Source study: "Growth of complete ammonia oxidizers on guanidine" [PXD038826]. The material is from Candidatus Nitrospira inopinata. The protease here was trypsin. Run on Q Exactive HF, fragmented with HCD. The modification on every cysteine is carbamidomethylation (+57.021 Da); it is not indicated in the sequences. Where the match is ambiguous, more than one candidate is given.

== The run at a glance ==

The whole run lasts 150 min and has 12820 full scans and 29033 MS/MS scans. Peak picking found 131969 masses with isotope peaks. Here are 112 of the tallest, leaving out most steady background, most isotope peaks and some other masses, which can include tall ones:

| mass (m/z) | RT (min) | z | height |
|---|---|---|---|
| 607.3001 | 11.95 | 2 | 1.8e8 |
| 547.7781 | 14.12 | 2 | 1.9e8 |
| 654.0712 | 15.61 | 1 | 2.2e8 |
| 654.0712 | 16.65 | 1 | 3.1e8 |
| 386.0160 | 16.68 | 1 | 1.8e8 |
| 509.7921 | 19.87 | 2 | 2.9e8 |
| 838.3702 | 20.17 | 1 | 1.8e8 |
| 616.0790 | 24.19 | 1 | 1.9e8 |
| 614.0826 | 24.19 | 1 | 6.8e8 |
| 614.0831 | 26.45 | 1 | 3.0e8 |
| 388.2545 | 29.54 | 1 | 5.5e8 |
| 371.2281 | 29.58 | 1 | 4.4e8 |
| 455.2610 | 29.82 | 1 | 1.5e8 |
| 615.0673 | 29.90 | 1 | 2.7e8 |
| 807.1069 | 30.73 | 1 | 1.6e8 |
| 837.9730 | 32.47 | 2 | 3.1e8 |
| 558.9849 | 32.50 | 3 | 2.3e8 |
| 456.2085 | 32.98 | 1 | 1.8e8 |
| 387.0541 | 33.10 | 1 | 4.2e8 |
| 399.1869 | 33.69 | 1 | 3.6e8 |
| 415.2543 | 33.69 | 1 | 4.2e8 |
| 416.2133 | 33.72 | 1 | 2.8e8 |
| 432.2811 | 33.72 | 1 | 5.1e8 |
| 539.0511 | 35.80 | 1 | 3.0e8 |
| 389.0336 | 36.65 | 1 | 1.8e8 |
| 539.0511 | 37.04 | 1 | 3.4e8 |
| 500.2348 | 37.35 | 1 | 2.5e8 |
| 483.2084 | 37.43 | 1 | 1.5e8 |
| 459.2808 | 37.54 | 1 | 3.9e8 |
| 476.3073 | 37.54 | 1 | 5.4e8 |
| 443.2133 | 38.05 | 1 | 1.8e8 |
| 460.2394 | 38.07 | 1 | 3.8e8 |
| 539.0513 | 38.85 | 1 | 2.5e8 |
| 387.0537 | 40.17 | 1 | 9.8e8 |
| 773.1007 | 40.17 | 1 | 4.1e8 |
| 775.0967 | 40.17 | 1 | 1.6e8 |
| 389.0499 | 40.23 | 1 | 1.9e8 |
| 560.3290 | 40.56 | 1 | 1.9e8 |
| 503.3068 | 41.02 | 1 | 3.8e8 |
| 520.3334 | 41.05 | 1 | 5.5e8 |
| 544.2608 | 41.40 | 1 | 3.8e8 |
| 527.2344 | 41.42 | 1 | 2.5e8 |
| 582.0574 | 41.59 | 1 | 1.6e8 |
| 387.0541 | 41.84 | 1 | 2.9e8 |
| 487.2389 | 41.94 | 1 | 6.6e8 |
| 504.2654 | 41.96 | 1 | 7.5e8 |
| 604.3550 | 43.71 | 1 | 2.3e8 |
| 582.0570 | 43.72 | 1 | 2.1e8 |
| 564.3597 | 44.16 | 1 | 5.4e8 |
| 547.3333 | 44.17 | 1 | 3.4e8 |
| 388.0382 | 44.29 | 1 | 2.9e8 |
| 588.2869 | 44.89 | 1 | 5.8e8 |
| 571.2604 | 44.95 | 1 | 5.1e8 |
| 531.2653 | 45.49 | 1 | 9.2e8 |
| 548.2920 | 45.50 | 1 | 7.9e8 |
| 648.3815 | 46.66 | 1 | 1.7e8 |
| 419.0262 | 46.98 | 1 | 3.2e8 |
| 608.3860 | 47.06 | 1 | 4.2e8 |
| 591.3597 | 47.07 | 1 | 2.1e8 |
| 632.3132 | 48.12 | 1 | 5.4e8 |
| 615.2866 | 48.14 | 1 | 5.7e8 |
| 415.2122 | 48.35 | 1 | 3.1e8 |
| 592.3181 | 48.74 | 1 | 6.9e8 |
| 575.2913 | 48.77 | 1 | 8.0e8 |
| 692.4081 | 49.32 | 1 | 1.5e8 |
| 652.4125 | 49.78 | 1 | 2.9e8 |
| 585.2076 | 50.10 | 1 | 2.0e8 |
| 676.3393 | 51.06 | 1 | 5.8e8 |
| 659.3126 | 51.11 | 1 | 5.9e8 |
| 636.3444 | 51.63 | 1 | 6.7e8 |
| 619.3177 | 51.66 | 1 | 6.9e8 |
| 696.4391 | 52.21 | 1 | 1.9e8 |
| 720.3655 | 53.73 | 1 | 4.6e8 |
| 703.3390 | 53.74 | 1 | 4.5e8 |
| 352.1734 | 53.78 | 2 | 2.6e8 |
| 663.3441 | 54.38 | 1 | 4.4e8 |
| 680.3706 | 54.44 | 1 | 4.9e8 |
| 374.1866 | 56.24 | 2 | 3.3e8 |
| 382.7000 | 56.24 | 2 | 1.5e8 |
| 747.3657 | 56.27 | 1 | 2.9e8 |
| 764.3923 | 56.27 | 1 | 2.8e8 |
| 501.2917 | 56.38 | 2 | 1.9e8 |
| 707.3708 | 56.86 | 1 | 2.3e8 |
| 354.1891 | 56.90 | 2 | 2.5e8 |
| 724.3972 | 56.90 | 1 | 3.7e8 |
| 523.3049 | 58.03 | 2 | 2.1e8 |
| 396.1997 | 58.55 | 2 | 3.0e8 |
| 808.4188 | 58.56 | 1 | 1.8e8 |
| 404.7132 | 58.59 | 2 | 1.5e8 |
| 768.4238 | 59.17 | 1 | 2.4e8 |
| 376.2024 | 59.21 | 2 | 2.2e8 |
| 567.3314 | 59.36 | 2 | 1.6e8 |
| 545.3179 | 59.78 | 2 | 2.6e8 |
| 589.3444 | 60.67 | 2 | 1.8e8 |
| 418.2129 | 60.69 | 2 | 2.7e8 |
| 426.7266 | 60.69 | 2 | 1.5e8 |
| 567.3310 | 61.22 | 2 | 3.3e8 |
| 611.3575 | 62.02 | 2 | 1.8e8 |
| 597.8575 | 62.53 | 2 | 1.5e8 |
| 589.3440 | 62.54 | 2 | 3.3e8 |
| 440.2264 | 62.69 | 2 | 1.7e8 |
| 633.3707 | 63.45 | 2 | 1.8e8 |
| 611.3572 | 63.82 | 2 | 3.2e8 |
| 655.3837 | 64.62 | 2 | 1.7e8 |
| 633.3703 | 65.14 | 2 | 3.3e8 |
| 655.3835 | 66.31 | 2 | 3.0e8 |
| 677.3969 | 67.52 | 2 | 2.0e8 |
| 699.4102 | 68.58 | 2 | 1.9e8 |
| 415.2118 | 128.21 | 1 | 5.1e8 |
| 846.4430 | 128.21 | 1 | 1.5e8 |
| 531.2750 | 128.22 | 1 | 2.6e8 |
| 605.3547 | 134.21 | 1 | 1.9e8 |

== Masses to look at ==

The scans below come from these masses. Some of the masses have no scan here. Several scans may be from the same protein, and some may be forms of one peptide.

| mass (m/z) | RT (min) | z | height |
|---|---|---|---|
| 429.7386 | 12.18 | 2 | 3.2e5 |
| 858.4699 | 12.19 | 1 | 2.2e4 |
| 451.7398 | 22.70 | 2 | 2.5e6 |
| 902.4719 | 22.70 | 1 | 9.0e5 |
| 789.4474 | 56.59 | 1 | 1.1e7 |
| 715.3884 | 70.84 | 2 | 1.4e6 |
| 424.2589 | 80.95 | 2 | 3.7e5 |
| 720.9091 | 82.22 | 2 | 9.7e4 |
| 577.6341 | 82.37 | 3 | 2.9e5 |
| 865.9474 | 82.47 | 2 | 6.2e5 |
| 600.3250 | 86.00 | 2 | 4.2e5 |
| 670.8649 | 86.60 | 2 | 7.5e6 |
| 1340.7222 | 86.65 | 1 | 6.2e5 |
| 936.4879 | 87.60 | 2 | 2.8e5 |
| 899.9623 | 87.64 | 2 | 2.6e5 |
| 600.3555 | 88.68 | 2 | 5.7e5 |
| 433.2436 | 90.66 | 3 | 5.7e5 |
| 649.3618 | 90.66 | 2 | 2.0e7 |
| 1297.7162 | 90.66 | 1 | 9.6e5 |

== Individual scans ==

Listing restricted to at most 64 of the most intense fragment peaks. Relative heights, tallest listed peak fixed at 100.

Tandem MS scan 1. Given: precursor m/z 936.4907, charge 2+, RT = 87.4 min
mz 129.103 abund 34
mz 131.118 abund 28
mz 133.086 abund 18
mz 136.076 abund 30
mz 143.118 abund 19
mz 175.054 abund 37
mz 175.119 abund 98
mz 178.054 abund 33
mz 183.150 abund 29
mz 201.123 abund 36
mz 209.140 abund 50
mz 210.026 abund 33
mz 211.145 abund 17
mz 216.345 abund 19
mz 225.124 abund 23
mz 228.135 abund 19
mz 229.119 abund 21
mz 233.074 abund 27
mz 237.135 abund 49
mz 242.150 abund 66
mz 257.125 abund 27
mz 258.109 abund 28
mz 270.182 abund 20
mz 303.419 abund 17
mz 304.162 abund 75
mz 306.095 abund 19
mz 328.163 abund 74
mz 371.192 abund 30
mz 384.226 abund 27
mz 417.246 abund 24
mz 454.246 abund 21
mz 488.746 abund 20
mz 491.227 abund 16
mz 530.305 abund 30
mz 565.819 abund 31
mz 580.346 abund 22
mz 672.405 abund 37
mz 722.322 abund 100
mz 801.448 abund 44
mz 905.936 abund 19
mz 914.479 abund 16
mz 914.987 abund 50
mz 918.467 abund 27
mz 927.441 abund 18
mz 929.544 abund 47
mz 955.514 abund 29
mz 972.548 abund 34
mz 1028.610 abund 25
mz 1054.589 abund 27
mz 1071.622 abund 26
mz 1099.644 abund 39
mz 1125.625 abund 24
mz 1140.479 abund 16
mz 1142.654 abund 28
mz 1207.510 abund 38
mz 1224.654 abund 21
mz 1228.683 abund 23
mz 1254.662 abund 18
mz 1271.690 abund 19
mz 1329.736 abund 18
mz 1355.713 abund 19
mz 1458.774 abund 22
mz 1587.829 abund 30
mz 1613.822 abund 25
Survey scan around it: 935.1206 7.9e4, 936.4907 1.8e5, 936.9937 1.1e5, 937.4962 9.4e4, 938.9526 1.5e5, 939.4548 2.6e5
Explained peaks: 175.12 -> y1; 304.16 -> y2; 242.15 -> b2; 801.45 -> y7; 672.41 -> y6; 972.55 -> y8; 371.19 -> b3; 955.51 -> y8-NH3; 1142.65 -> y10; 1054.59 -> y9-NH3; 1071.62 -> y9; 417.25 -> y3; 1125.63 -> y10-NH3; 225.12 -> b2-NH3; 1355.71 -> y12-NH3; 1271.69 -> y11; 1254.66 -> y11-NH3
First choice: LQEETEAVK[+43.0058]EAALLER
Conf.: medium, 75%
Protein: LysM domain-containing protein (NITINOP_2059, A0A0S4KRR2, Candidatus Nitrospira), if the peptide is right

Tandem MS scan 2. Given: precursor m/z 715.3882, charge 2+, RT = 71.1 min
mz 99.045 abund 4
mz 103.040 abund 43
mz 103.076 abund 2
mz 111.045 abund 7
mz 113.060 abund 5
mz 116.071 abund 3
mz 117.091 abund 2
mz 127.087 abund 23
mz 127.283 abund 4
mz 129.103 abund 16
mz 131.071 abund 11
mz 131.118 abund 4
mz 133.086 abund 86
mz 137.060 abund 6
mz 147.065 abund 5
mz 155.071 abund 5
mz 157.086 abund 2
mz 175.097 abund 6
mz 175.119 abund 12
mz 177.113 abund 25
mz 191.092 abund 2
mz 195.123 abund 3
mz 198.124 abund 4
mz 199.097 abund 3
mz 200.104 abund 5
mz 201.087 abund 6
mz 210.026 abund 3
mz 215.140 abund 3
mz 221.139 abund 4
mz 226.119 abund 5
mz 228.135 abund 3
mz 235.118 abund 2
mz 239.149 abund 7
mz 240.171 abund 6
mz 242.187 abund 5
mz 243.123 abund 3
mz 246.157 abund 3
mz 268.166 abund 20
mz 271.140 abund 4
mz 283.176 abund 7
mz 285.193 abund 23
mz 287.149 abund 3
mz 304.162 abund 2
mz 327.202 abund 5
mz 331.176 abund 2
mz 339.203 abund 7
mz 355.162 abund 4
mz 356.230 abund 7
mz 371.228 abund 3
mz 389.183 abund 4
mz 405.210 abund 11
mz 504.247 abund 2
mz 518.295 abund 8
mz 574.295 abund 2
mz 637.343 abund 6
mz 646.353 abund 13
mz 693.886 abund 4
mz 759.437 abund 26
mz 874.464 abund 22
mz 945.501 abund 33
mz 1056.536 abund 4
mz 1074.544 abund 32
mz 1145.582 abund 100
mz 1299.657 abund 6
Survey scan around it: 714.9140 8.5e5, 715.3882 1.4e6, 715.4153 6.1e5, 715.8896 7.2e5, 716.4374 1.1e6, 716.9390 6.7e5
Explained peaks: 1145.58 -> y10; 945.50 -> y8; 1074.54 -> y9; 759.44 -> y6; 285.19 -> b2; 874.46 -> y7; 268.17 -> b2-NH3; 646.35 -> y5; 175.12 -> y1; 405.21 -> y3; 518.30 -> y4; 339.20 -> b3-NH3; 356.23 -> b3; 201.09 -> internal AE; 1299.66 -> y11-NH3; 1056.54 -> y9-H2O; 215.14 -> internal IT; 304.16 -> y2
First choice: IK[+43.0058]AEADIQITER
Conf.: low, 45%
Next best: [+43.0058]-IKAEADIQITER [low, 40%]
Protein: Periplasmic heavy metal sensor (NITINOP_2655, A0A0S4KYV7, Candidatus Nitrospira)

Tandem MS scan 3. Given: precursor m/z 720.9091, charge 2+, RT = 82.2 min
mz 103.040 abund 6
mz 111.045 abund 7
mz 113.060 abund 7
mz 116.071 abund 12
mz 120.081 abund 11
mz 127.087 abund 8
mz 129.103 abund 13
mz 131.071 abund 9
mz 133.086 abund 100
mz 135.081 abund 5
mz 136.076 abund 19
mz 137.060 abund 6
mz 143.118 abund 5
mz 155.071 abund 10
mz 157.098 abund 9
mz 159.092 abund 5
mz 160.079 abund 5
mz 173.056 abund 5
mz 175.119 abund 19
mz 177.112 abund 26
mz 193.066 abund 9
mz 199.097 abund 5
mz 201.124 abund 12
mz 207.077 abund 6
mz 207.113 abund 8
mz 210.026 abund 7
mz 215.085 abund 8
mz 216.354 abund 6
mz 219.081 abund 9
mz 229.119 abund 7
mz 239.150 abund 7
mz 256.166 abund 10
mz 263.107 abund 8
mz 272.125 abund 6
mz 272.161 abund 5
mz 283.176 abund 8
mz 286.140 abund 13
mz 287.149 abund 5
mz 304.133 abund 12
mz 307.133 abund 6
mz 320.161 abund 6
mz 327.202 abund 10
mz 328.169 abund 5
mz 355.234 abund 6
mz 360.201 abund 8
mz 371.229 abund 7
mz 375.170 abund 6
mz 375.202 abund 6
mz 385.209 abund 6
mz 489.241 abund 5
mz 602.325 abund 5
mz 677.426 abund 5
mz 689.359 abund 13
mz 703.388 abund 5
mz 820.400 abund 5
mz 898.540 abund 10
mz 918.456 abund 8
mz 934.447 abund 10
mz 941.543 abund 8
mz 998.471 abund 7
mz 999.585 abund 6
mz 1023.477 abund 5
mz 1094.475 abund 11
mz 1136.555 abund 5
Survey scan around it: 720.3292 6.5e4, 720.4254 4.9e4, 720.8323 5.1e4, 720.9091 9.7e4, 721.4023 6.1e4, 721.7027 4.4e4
Explained peaks: 129.10 -> y1-H2O; 286.14 -> b3; 201.12 -> a2; 941.54 -> y8; 229.12 -> b2
First choice: DIGLTPDQVAK[+43.0058]LK
Conf.: very low, 35%
Protein: Periplasmic heavy metal sensor (NITINOP_2655, A0A0S4KYV7, Candidatus Nitrospira), if the peptide is right

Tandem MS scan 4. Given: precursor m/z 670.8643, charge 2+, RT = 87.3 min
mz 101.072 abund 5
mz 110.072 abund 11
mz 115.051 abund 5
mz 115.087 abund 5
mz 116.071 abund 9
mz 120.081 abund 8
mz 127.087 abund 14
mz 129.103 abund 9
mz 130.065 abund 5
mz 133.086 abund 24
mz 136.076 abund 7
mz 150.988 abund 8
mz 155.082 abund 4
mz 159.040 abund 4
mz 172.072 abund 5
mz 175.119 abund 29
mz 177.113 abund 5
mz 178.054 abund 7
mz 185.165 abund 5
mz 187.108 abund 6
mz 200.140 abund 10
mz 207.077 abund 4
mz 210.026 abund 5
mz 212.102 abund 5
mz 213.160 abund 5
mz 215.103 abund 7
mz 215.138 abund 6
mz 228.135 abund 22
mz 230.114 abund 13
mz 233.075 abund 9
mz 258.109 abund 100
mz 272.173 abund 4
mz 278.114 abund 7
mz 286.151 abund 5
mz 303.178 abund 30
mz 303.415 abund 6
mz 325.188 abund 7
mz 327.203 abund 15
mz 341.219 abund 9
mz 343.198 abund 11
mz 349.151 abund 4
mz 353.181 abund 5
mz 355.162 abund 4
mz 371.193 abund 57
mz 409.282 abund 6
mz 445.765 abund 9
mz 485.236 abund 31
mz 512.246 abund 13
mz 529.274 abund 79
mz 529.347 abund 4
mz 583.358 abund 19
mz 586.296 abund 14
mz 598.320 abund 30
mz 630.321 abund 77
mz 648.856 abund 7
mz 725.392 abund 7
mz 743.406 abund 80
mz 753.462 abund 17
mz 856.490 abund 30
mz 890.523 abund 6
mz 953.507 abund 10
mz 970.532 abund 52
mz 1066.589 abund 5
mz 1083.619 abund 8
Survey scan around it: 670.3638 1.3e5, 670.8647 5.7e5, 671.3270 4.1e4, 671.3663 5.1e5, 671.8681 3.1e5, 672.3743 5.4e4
Explained peaks: 258.11 -> b2; 743.41 -> y6; 529.27 -> y4; 630.32 -> y5; 371.19 -> b3; 970.53 -> y8; 485.24 -> b4; 598.32 -> b5; 856.49 -> y7; 303.18 -> y2; 175.12 -> y1; 228.14 -> internal LN; 327.20 -> internal VLN; 230.11 -> a2; 512.25 -> y4-NH3; 343.20 -> a3; 200.14 -> internal LN-CO; 953.51 -> y8-NH3; 341.22 -> internal LNL; 1083.62 -> y9; 725.39 -> y6-H2O; 215.14 -> internal LT; 353.18 -> b3-H2O; 101.07 -> imm. Q; 185.17 -> internal VL-CO; 213.16 -> internal VL; 286.15 -> y2-NH3; 1066.59 -> y9-NH3; 159.04 -> b1; 355.16 -> internal PEQ
First choice: [+43.0058]-DVLNLLTPEQR
Conf.: fairly high, 90%
Protein: Periplasmic heavy metal sensor (NITINOP_2655, A0A0S4KYV7, Candidatus Nitrospira)

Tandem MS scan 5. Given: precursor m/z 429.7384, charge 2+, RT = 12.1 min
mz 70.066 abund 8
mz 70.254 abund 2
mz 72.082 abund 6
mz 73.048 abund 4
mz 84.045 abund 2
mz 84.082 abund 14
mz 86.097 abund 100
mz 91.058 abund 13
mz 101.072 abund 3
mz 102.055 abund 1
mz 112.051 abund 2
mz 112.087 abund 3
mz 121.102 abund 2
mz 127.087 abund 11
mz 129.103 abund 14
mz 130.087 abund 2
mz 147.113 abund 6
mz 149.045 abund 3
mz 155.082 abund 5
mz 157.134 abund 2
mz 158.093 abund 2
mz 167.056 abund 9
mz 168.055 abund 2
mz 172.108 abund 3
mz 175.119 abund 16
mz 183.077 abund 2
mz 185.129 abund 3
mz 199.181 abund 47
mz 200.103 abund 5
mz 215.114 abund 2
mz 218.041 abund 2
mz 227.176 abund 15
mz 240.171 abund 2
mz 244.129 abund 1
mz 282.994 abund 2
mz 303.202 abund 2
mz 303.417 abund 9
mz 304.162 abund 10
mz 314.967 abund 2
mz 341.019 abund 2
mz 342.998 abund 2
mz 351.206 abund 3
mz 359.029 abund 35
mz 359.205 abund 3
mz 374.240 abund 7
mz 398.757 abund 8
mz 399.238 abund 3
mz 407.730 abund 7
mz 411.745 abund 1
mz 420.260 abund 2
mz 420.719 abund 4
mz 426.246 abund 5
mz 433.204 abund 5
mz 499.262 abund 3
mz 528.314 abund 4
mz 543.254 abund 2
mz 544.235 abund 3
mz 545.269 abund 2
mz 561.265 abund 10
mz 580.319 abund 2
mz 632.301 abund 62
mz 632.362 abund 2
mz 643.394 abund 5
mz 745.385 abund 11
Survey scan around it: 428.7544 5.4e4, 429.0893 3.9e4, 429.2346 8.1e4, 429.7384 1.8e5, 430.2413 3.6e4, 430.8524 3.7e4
Explained peaks: 86.10 -> imm. L/I; 632.30 -> y5; 199.18 -> a2; 175.12 -> y1; 227.18 -> b2; 745.39 -> y6; 304.16 -> y2; 561.27 -> y4; 433.20 -> y3; 200.10 -> internal AQ; 112.09 -> imm. R-NH3; 172.11 -> internal AQ-CO; 101.07 -> imm. Q; 544.24 -> y4-NH3; 185.13 -> internal LA; 157.13 -> internal LA-CO; 158.09 -> y1-NH3; 84.05 -> imm. E-H2O; 543.25 -> y4-H2O; 102.06 -> imm. E
First choice: LLAQEER
Conf.: high, 99%
Protein: LysM domain-containing protein (NITINOP_2059, A0A0S4KRR2, Candidatus Nitrospira)

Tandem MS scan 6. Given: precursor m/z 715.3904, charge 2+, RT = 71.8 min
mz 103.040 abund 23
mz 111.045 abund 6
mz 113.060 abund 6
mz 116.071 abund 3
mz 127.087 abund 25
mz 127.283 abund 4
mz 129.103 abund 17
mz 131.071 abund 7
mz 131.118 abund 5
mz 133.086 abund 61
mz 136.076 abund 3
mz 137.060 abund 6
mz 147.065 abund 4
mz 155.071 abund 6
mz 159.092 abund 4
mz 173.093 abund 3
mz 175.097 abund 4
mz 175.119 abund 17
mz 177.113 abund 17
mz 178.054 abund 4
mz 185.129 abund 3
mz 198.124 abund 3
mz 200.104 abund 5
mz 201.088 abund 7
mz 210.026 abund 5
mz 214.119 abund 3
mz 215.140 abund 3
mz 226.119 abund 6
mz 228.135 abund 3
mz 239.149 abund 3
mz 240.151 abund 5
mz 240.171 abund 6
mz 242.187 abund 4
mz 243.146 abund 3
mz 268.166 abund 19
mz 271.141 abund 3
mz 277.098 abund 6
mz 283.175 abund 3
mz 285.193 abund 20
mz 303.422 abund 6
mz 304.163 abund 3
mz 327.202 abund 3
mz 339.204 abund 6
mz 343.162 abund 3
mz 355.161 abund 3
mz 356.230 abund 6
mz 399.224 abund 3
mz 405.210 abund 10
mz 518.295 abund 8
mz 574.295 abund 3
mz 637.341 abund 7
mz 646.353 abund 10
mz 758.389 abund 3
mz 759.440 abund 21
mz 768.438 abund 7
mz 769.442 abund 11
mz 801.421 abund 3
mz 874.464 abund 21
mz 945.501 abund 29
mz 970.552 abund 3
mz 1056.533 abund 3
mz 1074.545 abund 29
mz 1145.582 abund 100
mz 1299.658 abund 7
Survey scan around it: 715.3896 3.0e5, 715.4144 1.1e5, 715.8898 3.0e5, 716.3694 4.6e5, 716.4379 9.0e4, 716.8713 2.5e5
Explained peaks: 1145.58 -> y10; 945.50 -> y8; 1074.55 -> y9; 759.44 -> y6; 874.46 -> y7; 285.19 -> b2; 268.17 -> b2-NH3; 175.12 -> y1; 646.35 -> y5; 405.21 -> y3; 518.30 -> y4; 1299.66 -> y11-NH3; 201.09 -> internal AE; 339.20 -> b3-NH3; 356.23 -> b3; 1056.53 -> y9-H2O; 215.14 -> internal IT; 173.09 -> internal AE-CO; 243.15 -> internal K[+43.0058]A; 304.16 -> y2
First choice: IK[+43.0058]AEADIQITER
Conf.: low, 45%
Next best: [+43.0058]-IKAEADIQITER [low, 40%]
Protein: Periplasmic heavy metal sensor (NITINOP_2655, A0A0S4KYV7, Candidatus Nitrospira)

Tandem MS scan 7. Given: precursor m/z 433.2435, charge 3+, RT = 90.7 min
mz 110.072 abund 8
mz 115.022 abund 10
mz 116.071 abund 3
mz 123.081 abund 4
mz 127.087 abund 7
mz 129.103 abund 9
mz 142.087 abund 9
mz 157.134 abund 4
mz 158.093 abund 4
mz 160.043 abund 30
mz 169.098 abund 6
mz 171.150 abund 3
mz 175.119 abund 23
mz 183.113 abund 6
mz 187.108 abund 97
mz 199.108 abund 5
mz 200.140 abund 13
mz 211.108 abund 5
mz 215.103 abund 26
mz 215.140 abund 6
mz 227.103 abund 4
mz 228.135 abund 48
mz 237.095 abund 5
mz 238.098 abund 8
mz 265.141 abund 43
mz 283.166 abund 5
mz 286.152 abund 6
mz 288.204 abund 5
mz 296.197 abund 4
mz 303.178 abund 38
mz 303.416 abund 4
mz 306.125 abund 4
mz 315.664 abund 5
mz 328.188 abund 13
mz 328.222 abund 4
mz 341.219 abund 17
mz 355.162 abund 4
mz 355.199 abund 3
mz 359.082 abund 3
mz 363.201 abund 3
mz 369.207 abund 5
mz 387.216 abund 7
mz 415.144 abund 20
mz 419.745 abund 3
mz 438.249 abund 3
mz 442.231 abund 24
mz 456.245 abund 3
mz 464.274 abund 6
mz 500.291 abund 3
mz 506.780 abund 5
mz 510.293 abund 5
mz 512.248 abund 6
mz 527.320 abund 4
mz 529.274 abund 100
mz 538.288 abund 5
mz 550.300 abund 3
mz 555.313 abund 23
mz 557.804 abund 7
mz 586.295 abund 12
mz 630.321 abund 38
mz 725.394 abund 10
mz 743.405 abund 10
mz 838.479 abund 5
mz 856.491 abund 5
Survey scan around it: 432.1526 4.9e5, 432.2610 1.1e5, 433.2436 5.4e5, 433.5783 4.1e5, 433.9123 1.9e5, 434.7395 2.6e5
Relative to scan 4, this peptide measures about 43.01 Da lighter. The peaks in common include that scan's y1, y2, y4, y5, y6 and y7. Shifted by that mass: that scan's b2 to 215.10, b3 to 328.19, b4 to 442.23, b5 to 555.31.
Explained peaks: 529.27 -> y4; 187.11 -> a2; 228.14 -> internal LN; 265.14 -> y4++; 630.32 -> y5; 303.18 -> y2; 215.10 -> b2; 442.23 -> b4; 175.12 -> y1; 555.31 -> b5; 341.22 -> internal LNL; 200.14 -> internal LN-CO; 328.19 -> b3; 725.39 -> y6-H2O; 743.41 -> y6; 512.25 -> y4-NH3; 215.14 -> internal LT; 286.15 -> y2-NH3; 538.29 -> b5-NH3; 315.66 -> y5++; 838.48 -> y7-H2O; 199.11 -> internal TP; 856.49 -> y7; 227.10 -> internal PE; 158.09 -> y1-NH3; 527.32 -> a5; 355.16 -> internal PEQ; 328.22 -> internal LLT; 419.75 -> y7-H2O++; 363.20 -> y6-H2O++
First choice: DVLNLLTPEQR
Conf.: high, 99%
Protein: Periplasmic heavy metal sensor (NITINOP_2655, A0A0S4KYV7, Candidatus Nitrospira)

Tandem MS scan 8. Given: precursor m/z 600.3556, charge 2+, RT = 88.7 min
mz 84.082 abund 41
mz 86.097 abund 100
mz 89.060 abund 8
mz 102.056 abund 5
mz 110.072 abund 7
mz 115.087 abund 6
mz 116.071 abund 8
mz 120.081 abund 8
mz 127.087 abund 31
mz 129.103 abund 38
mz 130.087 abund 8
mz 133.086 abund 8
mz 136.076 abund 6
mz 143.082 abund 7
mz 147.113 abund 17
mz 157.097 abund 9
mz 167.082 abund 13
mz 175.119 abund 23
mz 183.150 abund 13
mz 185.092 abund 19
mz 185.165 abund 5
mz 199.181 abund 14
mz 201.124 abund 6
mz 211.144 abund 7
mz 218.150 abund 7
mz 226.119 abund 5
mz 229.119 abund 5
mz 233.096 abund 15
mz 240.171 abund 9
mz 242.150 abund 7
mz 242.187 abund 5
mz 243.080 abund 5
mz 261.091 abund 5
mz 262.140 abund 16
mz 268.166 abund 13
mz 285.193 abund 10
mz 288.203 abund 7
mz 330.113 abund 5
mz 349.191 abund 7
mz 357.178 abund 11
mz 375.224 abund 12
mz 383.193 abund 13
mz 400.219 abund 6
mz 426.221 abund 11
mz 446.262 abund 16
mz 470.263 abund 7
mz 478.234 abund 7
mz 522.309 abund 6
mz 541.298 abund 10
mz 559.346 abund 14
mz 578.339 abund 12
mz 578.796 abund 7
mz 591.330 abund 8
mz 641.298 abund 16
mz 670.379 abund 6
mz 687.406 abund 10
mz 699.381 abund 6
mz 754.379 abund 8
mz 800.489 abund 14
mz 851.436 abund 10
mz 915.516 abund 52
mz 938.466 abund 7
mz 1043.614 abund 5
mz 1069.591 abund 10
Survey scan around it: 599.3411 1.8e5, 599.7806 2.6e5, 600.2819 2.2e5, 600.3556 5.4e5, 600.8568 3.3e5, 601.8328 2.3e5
Explained peaks: 86.10 -> imm. L/I; 915.52 -> y8; 84.08 -> imm. K-NH3; 129.10 -> a1; 147.11 -> y1; 262.14 -> y2; 446.26 -> y4; 559.35 -> y5; 800.49 -> y7; 383.19 -> b3-NH3; 268.17 -> b2-NH3; 375.22 -> y3; 357.18 -> internal DLQ; 285.19 -> b2; 687.41 -> y6; 157.10 -> b1; 130.09 -> y1-NH3; 470.26 -> internal DLQL; 242.15 -> internal LQ; 400.22 -> b3; 201.12 -> internal DL-CO; 670.38 -> y6-NH3; 522.31 -> y9++; 229.12 -> internal DL; 1043.61 -> y9
First choice: [+43.0058]-LKDLQLALDK
Conf.: fairly high, 85%
Protein: Periplasmic heavy metal sensor (NITINOP_2655, A0A0S4KYV7, Candidatus Nitrospira)

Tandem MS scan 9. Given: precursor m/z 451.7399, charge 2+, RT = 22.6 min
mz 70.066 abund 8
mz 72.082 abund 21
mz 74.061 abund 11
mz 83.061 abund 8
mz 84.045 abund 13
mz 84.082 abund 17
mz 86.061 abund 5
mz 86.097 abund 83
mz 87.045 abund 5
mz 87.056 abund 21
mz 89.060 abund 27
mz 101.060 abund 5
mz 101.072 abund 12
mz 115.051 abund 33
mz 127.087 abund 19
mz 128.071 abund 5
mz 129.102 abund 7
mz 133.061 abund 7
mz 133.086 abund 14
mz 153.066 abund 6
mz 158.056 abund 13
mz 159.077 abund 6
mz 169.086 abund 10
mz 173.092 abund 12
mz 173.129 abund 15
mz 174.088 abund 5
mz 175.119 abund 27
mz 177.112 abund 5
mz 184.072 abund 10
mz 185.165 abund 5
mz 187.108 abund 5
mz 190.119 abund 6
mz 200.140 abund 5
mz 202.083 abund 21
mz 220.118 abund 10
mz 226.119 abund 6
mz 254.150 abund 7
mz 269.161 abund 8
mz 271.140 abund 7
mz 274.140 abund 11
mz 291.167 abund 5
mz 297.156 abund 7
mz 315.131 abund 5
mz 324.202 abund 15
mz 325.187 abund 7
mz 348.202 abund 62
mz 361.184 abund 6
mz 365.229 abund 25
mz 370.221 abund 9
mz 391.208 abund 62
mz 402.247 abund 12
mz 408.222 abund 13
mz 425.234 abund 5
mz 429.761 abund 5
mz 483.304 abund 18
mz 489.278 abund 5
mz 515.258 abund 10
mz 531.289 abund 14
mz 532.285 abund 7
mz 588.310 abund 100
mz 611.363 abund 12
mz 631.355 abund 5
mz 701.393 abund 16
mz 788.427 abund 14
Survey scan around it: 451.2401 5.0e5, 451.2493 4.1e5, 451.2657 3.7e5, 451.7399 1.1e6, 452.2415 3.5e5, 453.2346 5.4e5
Explained peaks: 588.31 -> y5; 86.10 -> imm. L/I; 115.05 -> b1; 175.12 -> y1; 87.06 -> a1; 72.08 -> imm. V; 202.08 -> b2; 701.39 -> y6; 788.43 -> y7; 531.29 -> y4; 84.05 -> imm. E-H2O; 101.07 -> imm. Q; 402.25 -> y3; 184.07 -> b2-H2O; 297.16 -> b3-H2O; 174.09 -> a2; 315.13 -> internal GEQ
First choice: [+43.0058]-ASLGEQVR
Conf.: fairly high, 85%
Protein: Putative 2,5-diketo-D-gluconic acid reductase (NITINOP_2687, A0A0S4KYZ1, Candidatus Nitrospira)

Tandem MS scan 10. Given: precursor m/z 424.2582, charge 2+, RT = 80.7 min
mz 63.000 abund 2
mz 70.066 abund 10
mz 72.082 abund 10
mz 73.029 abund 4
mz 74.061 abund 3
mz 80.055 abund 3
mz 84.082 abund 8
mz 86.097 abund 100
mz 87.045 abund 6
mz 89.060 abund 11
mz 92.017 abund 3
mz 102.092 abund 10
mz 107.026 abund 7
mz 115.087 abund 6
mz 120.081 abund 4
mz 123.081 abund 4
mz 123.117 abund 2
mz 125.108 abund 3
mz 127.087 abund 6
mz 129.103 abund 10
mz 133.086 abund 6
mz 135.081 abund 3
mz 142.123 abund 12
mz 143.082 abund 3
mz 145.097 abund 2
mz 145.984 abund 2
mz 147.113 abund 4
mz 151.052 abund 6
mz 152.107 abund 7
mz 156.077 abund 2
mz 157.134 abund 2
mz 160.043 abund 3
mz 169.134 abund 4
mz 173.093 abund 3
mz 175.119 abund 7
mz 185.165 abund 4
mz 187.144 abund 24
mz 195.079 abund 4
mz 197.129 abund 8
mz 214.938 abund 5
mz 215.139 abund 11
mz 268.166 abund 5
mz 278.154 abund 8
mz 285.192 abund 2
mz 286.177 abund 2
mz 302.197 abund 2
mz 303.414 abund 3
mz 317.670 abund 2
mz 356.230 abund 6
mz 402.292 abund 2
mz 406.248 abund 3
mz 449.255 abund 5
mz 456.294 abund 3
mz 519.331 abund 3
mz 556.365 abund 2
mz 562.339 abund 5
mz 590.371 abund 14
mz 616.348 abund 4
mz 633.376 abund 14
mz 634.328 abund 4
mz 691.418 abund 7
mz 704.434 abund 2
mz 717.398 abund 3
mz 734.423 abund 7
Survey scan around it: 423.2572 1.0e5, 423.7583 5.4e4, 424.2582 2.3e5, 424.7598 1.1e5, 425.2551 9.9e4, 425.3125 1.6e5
Explained peaks: 86.10 -> imm. L/I; 187.14 -> a2; 633.38 -> y5; 215.14 -> b2; 129.10 -> y1-H2O; 84.08 -> imm. K-NH3; 197.13 -> b2-H2O; 278.15 -> y2; 734.42 -> y6; 356.23 -> internal ALK[+43.0058]; 562.34 -> y4; 449.26 -> y3; 268.17 -> b3-H2O; 616.35 -> y5-NH3; 147.11 -> y1; 74.06 -> imm. T; 717.40 -> y6-NH3; 173.09 -> internal TA; 145.10 -> internal TA-CO; 286.18 -> b3; 285.19 -> internal LK[+43.0058]
First choice: LTALK[+43.0058]MK
Conf.: fairly high, 90%
Protein: Periplasmic heavy metal sensor (NITINOP_2655, A0A0S4KYV7, Candidatus Nitrospira)

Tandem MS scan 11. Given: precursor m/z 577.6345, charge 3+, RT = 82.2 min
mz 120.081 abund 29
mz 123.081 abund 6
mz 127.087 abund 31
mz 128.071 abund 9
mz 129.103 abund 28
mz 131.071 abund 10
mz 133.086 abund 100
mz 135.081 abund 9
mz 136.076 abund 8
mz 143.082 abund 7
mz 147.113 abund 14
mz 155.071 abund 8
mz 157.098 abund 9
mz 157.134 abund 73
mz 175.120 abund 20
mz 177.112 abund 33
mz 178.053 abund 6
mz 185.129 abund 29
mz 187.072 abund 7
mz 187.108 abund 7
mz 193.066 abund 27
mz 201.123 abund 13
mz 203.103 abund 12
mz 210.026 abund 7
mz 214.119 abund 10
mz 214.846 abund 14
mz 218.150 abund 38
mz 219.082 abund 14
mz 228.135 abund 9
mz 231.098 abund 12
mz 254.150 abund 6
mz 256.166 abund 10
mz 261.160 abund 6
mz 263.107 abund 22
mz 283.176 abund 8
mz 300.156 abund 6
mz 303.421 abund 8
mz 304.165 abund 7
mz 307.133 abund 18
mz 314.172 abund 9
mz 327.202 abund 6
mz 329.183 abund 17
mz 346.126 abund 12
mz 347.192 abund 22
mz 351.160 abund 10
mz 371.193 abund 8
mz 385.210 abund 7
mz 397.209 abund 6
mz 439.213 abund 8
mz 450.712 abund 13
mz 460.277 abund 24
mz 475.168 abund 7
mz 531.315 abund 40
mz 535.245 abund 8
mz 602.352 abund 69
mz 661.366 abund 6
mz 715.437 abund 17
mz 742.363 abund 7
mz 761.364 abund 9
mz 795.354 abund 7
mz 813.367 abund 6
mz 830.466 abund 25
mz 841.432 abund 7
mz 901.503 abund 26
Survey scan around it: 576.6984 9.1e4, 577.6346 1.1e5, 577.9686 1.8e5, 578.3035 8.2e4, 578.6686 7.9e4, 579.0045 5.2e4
Explained peaks: 157.13 -> a2; 602.35 -> y6; 531.32 -> y5; 218.15 -> y2; 185.13 -> b2; 129.10 -> y1-H2O; 901.50 -> y9; 830.47 -> y8; 460.28 -> y4; 347.19 -> y3; 329.18 -> y3-H2O; 715.44 -> y7; 147.11 -> y1; 201.12 -> y2-NH3; 346.13 -> internal TED; 256.17 -> internal LAA; 314.17 -> internal AIE; 371.19 -> internal ADLA; 475.17 -> internal TEDE; 385.21 -> internal AAIE; 300.16 -> internal ADL; 397.21 -> b4-H2O; 813.37 -> b7-NH3
First choice: ALTEDEK[+43.0058]ADLAAIEAK
Conf.: fairly high, 90%
Protein: Periplasmic heavy metal sensor (NITINOP_2655, A0A0S4KYV7, Candidatus Nitrospira)

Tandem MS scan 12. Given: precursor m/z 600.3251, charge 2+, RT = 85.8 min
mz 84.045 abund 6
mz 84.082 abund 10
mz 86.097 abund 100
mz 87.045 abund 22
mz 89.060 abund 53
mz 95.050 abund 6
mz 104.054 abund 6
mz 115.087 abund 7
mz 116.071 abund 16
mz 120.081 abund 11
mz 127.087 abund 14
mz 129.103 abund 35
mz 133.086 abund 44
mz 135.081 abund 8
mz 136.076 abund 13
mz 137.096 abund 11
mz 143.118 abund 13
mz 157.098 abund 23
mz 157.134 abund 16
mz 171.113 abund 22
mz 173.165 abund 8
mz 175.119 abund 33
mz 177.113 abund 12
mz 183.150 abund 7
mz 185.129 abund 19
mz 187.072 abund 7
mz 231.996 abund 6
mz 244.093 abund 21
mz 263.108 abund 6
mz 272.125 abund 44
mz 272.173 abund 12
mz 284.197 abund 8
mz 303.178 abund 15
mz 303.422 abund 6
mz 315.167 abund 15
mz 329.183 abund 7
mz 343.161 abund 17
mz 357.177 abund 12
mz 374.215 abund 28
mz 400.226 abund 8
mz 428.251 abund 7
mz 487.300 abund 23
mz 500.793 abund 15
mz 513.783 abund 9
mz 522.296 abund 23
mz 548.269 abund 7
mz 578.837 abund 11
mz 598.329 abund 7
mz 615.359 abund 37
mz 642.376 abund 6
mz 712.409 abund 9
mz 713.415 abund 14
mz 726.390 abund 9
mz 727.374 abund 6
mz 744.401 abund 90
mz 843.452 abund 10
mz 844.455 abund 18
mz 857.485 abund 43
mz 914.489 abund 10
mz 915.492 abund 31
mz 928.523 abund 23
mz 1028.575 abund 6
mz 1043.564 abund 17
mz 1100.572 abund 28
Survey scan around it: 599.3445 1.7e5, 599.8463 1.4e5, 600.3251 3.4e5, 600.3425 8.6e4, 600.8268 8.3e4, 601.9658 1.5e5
Explained peaks: 86.10 -> imm. L/I; 744.40 -> y6; 272.13 -> b3; 857.49 -> y7; 615.36 -> y5; 129.10 -> a2; 175.12 -> y1; 1100.57 -> y10; 374.22 -> y3; 487.30 -> y4; 157.10 -> b2; 928.52 -> y8; 244.09 -> internal GDA; 185.13 -> internal AL; 343.16 -> b4; 157.13 -> internal AL-CO; 315.17 -> a4; 303.18 -> y2; 357.18 -> internal GDAL; 726.39 -> y6-H2O; 187.07 -> internal DA; 598.33 -> y5-NH3; 84.05 -> imm. E-H2O; 727.37 -> y6-NH3
First choice: VGDALEQLAQR
Conf.: high, 99%
Protein: Putative 2,5-diketo-D-gluconic acid reductase (NITINOP_2687, A0A0S4KYZ1, Candidatus Nitrospira)

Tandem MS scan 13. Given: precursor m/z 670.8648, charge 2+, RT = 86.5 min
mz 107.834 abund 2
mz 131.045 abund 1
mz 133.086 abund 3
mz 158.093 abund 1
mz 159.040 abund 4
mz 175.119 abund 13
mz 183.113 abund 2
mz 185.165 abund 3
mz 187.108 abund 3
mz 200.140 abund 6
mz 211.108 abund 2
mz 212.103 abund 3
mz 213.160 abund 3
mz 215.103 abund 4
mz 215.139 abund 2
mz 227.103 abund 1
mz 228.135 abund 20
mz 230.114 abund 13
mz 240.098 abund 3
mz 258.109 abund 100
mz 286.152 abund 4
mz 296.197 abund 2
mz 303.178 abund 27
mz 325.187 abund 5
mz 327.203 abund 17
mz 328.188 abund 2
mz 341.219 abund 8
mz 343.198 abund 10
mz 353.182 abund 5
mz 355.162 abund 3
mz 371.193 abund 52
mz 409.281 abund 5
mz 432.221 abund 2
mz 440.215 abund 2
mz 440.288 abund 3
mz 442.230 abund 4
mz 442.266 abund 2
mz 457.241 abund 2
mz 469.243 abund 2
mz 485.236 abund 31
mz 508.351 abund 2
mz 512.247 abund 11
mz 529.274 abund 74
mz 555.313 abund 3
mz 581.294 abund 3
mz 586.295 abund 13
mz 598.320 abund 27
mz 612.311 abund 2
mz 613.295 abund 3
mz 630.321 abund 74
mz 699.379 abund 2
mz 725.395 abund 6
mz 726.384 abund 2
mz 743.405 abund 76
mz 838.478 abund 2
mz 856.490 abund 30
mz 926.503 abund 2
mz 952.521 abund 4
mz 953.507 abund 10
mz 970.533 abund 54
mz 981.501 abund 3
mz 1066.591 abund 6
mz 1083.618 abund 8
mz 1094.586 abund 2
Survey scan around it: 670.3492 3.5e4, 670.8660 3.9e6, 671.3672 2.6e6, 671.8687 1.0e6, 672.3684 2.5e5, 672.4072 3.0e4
Same precursor as scan 4. Shared peaks include that scan's y1, y2, y4, y5, y6, y7, y8 and y9.
Explained peaks: 258.11 -> b2; 743.41 -> y6; 529.27 -> y4; 630.32 -> y5; 970.53 -> y8; 371.19 -> b3; 485.24 -> b4; 856.49 -> y7; 303.18 -> y2; 598.32 -> b5; 228.14 -> internal LN; 327.20 -> internal VLN; 230.11 -> a2; 175.12 -> y1; 512.25 -> y4-NH3; 953.51 -> y8-NH3; 343.20 -> a3; 1083.62 -> y9; 341.22 -> internal LNL; 200.14 -> internal LN-CO; 725.40 -> y6-H2O; 1066.59 -> y9-NH3; 353.18 -> b3-H2O; 286.15 -> y2-NH3; 159.04 -> b1; 952.52 -> y8-H2O; 213.16 -> internal VL; 185.17 -> internal VL-CO; 613.30 -> y5-NH3; 440.29 -> internal VLNL; 581.29 -> b5-NH3; 240.10 -> b2-H2O; 355.16 -> internal PEQ; 612.31 -> y5-H2O; 215.14 -> internal LT; 442.27 -> internal NLLT; 838.48 -> y7-H2O; 432.22 -> y3; 726.38 -> y6-NH3; 457.24 -> a4; 227.10 -> internal PE; 131.05 -> a1; 158.09 -> y1-NH3
First choice: [+43.0058]-DVLNLLTPEQR
Conf.: fairly high, 90%
Protein: Periplasmic heavy metal sensor (NITINOP_2655, A0A0S4KYV7, Candidatus Nitrospira)

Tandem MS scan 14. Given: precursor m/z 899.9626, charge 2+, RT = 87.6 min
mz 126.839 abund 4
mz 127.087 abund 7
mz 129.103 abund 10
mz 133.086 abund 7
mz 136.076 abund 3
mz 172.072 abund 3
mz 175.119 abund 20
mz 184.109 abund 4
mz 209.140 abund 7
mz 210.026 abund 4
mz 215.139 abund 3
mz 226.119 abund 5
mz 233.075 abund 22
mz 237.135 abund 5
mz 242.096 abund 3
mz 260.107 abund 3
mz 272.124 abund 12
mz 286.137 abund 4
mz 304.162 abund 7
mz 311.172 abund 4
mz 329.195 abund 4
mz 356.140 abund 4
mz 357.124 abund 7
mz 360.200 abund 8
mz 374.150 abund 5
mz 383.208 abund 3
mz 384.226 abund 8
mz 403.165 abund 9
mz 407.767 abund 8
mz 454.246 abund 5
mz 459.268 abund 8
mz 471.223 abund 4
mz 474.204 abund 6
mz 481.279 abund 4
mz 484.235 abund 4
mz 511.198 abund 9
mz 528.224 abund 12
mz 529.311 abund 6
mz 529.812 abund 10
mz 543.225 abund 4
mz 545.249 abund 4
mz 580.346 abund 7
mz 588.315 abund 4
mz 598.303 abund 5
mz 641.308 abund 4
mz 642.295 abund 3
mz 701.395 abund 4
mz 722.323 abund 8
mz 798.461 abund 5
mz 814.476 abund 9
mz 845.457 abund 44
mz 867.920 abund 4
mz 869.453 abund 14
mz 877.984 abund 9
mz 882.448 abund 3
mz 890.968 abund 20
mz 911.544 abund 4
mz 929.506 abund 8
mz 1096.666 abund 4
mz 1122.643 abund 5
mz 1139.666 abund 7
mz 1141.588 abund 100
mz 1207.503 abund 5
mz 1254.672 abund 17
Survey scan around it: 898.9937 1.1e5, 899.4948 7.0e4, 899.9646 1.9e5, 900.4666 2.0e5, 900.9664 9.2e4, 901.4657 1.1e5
Explained peaks: 1141.59 -> y10; 175.12 -> y1; 1254.67 -> y11; 528.22 -> b4-NH3; 814.48 -> y7; 929.51 -> y8; 459.27 -> y4; 360.20 -> y3; 357.12 -> b3-NH3; 374.15 -> b3; 588.32 -> y5; 641.31 -> b5-NH3; 701.40 -> y6; 356.14 -> b3-H2O; 545.25 -> b4; 260.11 -> b2; 242.10 -> b2-H2O
First choice: QMNK[+43.0058]LPDDIIEVGQR
Conf.: fairly high, 90%
Protein: LysM domain-containing protein (NITINOP_2059, A0A0S4KRR2, Candidatus Nitrospira)

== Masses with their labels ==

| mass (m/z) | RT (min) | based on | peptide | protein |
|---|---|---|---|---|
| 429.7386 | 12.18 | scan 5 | LLAQEER | LysM domain-containing protein (A0A0S4KRR2) |
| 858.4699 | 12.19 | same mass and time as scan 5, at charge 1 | LLAQEER | LysM domain-containing protein (A0A0S4KRR2) |
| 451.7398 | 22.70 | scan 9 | [+43.0058]-ASLGEQVR | Putative 2,5-diketo-D-gluconic acid reductase (A0A0S4KYZ1) |
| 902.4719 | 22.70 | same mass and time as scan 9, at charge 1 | [+43.0058]-ASLGEQVR | Putative 2,5-diketo-D-gluconic acid reductase (A0A0S4KYZ1) |
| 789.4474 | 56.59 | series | likely an ethoxylated polymer, one of a series with steps of C2H4O | - |
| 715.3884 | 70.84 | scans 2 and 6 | IK[+43.0058]AEADIQITER (site uncertain) | Periplasmic heavy metal sensor (A0A0S4KYV7) |
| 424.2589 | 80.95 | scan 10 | LTALK[+43.0058]MK | Periplasmic heavy metal sensor (A0A0S4KYV7) |
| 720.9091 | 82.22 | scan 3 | DIGLTPDQVAK[+43.0058]LK (only a guess) | Periplasmic heavy metal sensor (A0A0S4KYV7), if the peptide is right |
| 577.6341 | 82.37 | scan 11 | ALTEDEK[+43.0058]ADLAAIEAK | Periplasmic heavy metal sensor (A0A0S4KYV7) |
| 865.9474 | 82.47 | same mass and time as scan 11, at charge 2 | ALTEDEK[+43.0058]ADLAAIEAK | Periplasmic heavy metal sensor (A0A0S4KYV7) |
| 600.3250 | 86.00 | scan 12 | VGDALEQLAQR | Putative 2,5-diketo-D-gluconic acid reductase (A0A0S4KYZ1) |
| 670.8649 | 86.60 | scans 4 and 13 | [+43.0058]-DVLNLLTPEQR | Periplasmic heavy metal sensor (A0A0S4KYV7) |
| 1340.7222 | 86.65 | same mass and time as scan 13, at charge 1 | [+43.0058]-DVLNLLTPEQR | Periplasmic heavy metal sensor (A0A0S4KYV7) |
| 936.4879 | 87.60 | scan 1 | LQEETEAVK[+43.0058]EAALLER (uncertain) | LysM domain-containing protein (A0A0S4KRR2), if the peptide is right |
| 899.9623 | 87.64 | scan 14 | QMNK[+43.0058]LPDDIIEVGQR | LysM domain-containing protein (A0A0S4KRR2) |
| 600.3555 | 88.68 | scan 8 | [+43.0058]-LKDLQLALDK | Periplasmic heavy metal sensor (A0A0S4KYV7) |
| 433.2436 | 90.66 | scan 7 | DVLNLLTPEQR | Periplasmic heavy metal sensor (A0A0S4KYV7) |
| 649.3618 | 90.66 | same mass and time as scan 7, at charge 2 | DVLNLLTPEQR | Periplasmic heavy metal sensor (A0A0S4KYV7) |
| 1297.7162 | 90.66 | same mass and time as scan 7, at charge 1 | DVLNLLTPEQR | Periplasmic heavy metal sensor (A0A0S4KYV7) |

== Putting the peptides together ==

- Scans 2, 4, 6, 7, 8, 10, 11 and 13: 5 peptides of Periplasmic heavy metal sensor (NITINOP_2655, A0A0S4KYV7, Candidatus Nitrospira). These scans cover residues 77-86, 89-100, 104-119, 132-138 and 140-150 of its 206 residues. Scan 3 may belong here too.
- Scans 5 and 14: 2 peptides of LysM domain-containing protein (NITINOP_2059, A0A0S4KRR2, Candidatus Nitrospira). These scans cover residues 59-65 and 204-218 of its 224 residues. Scan 1 may belong here too.
- Scans 9 and 12: 2 peptides of Putative 2,5-diketo-D-gluconic acid reductase (NITINOP_2687, A0A0S4KYZ1, Candidatus Nitrospira). These scans cover residues 54-64 and 93-100 of its 280 residues.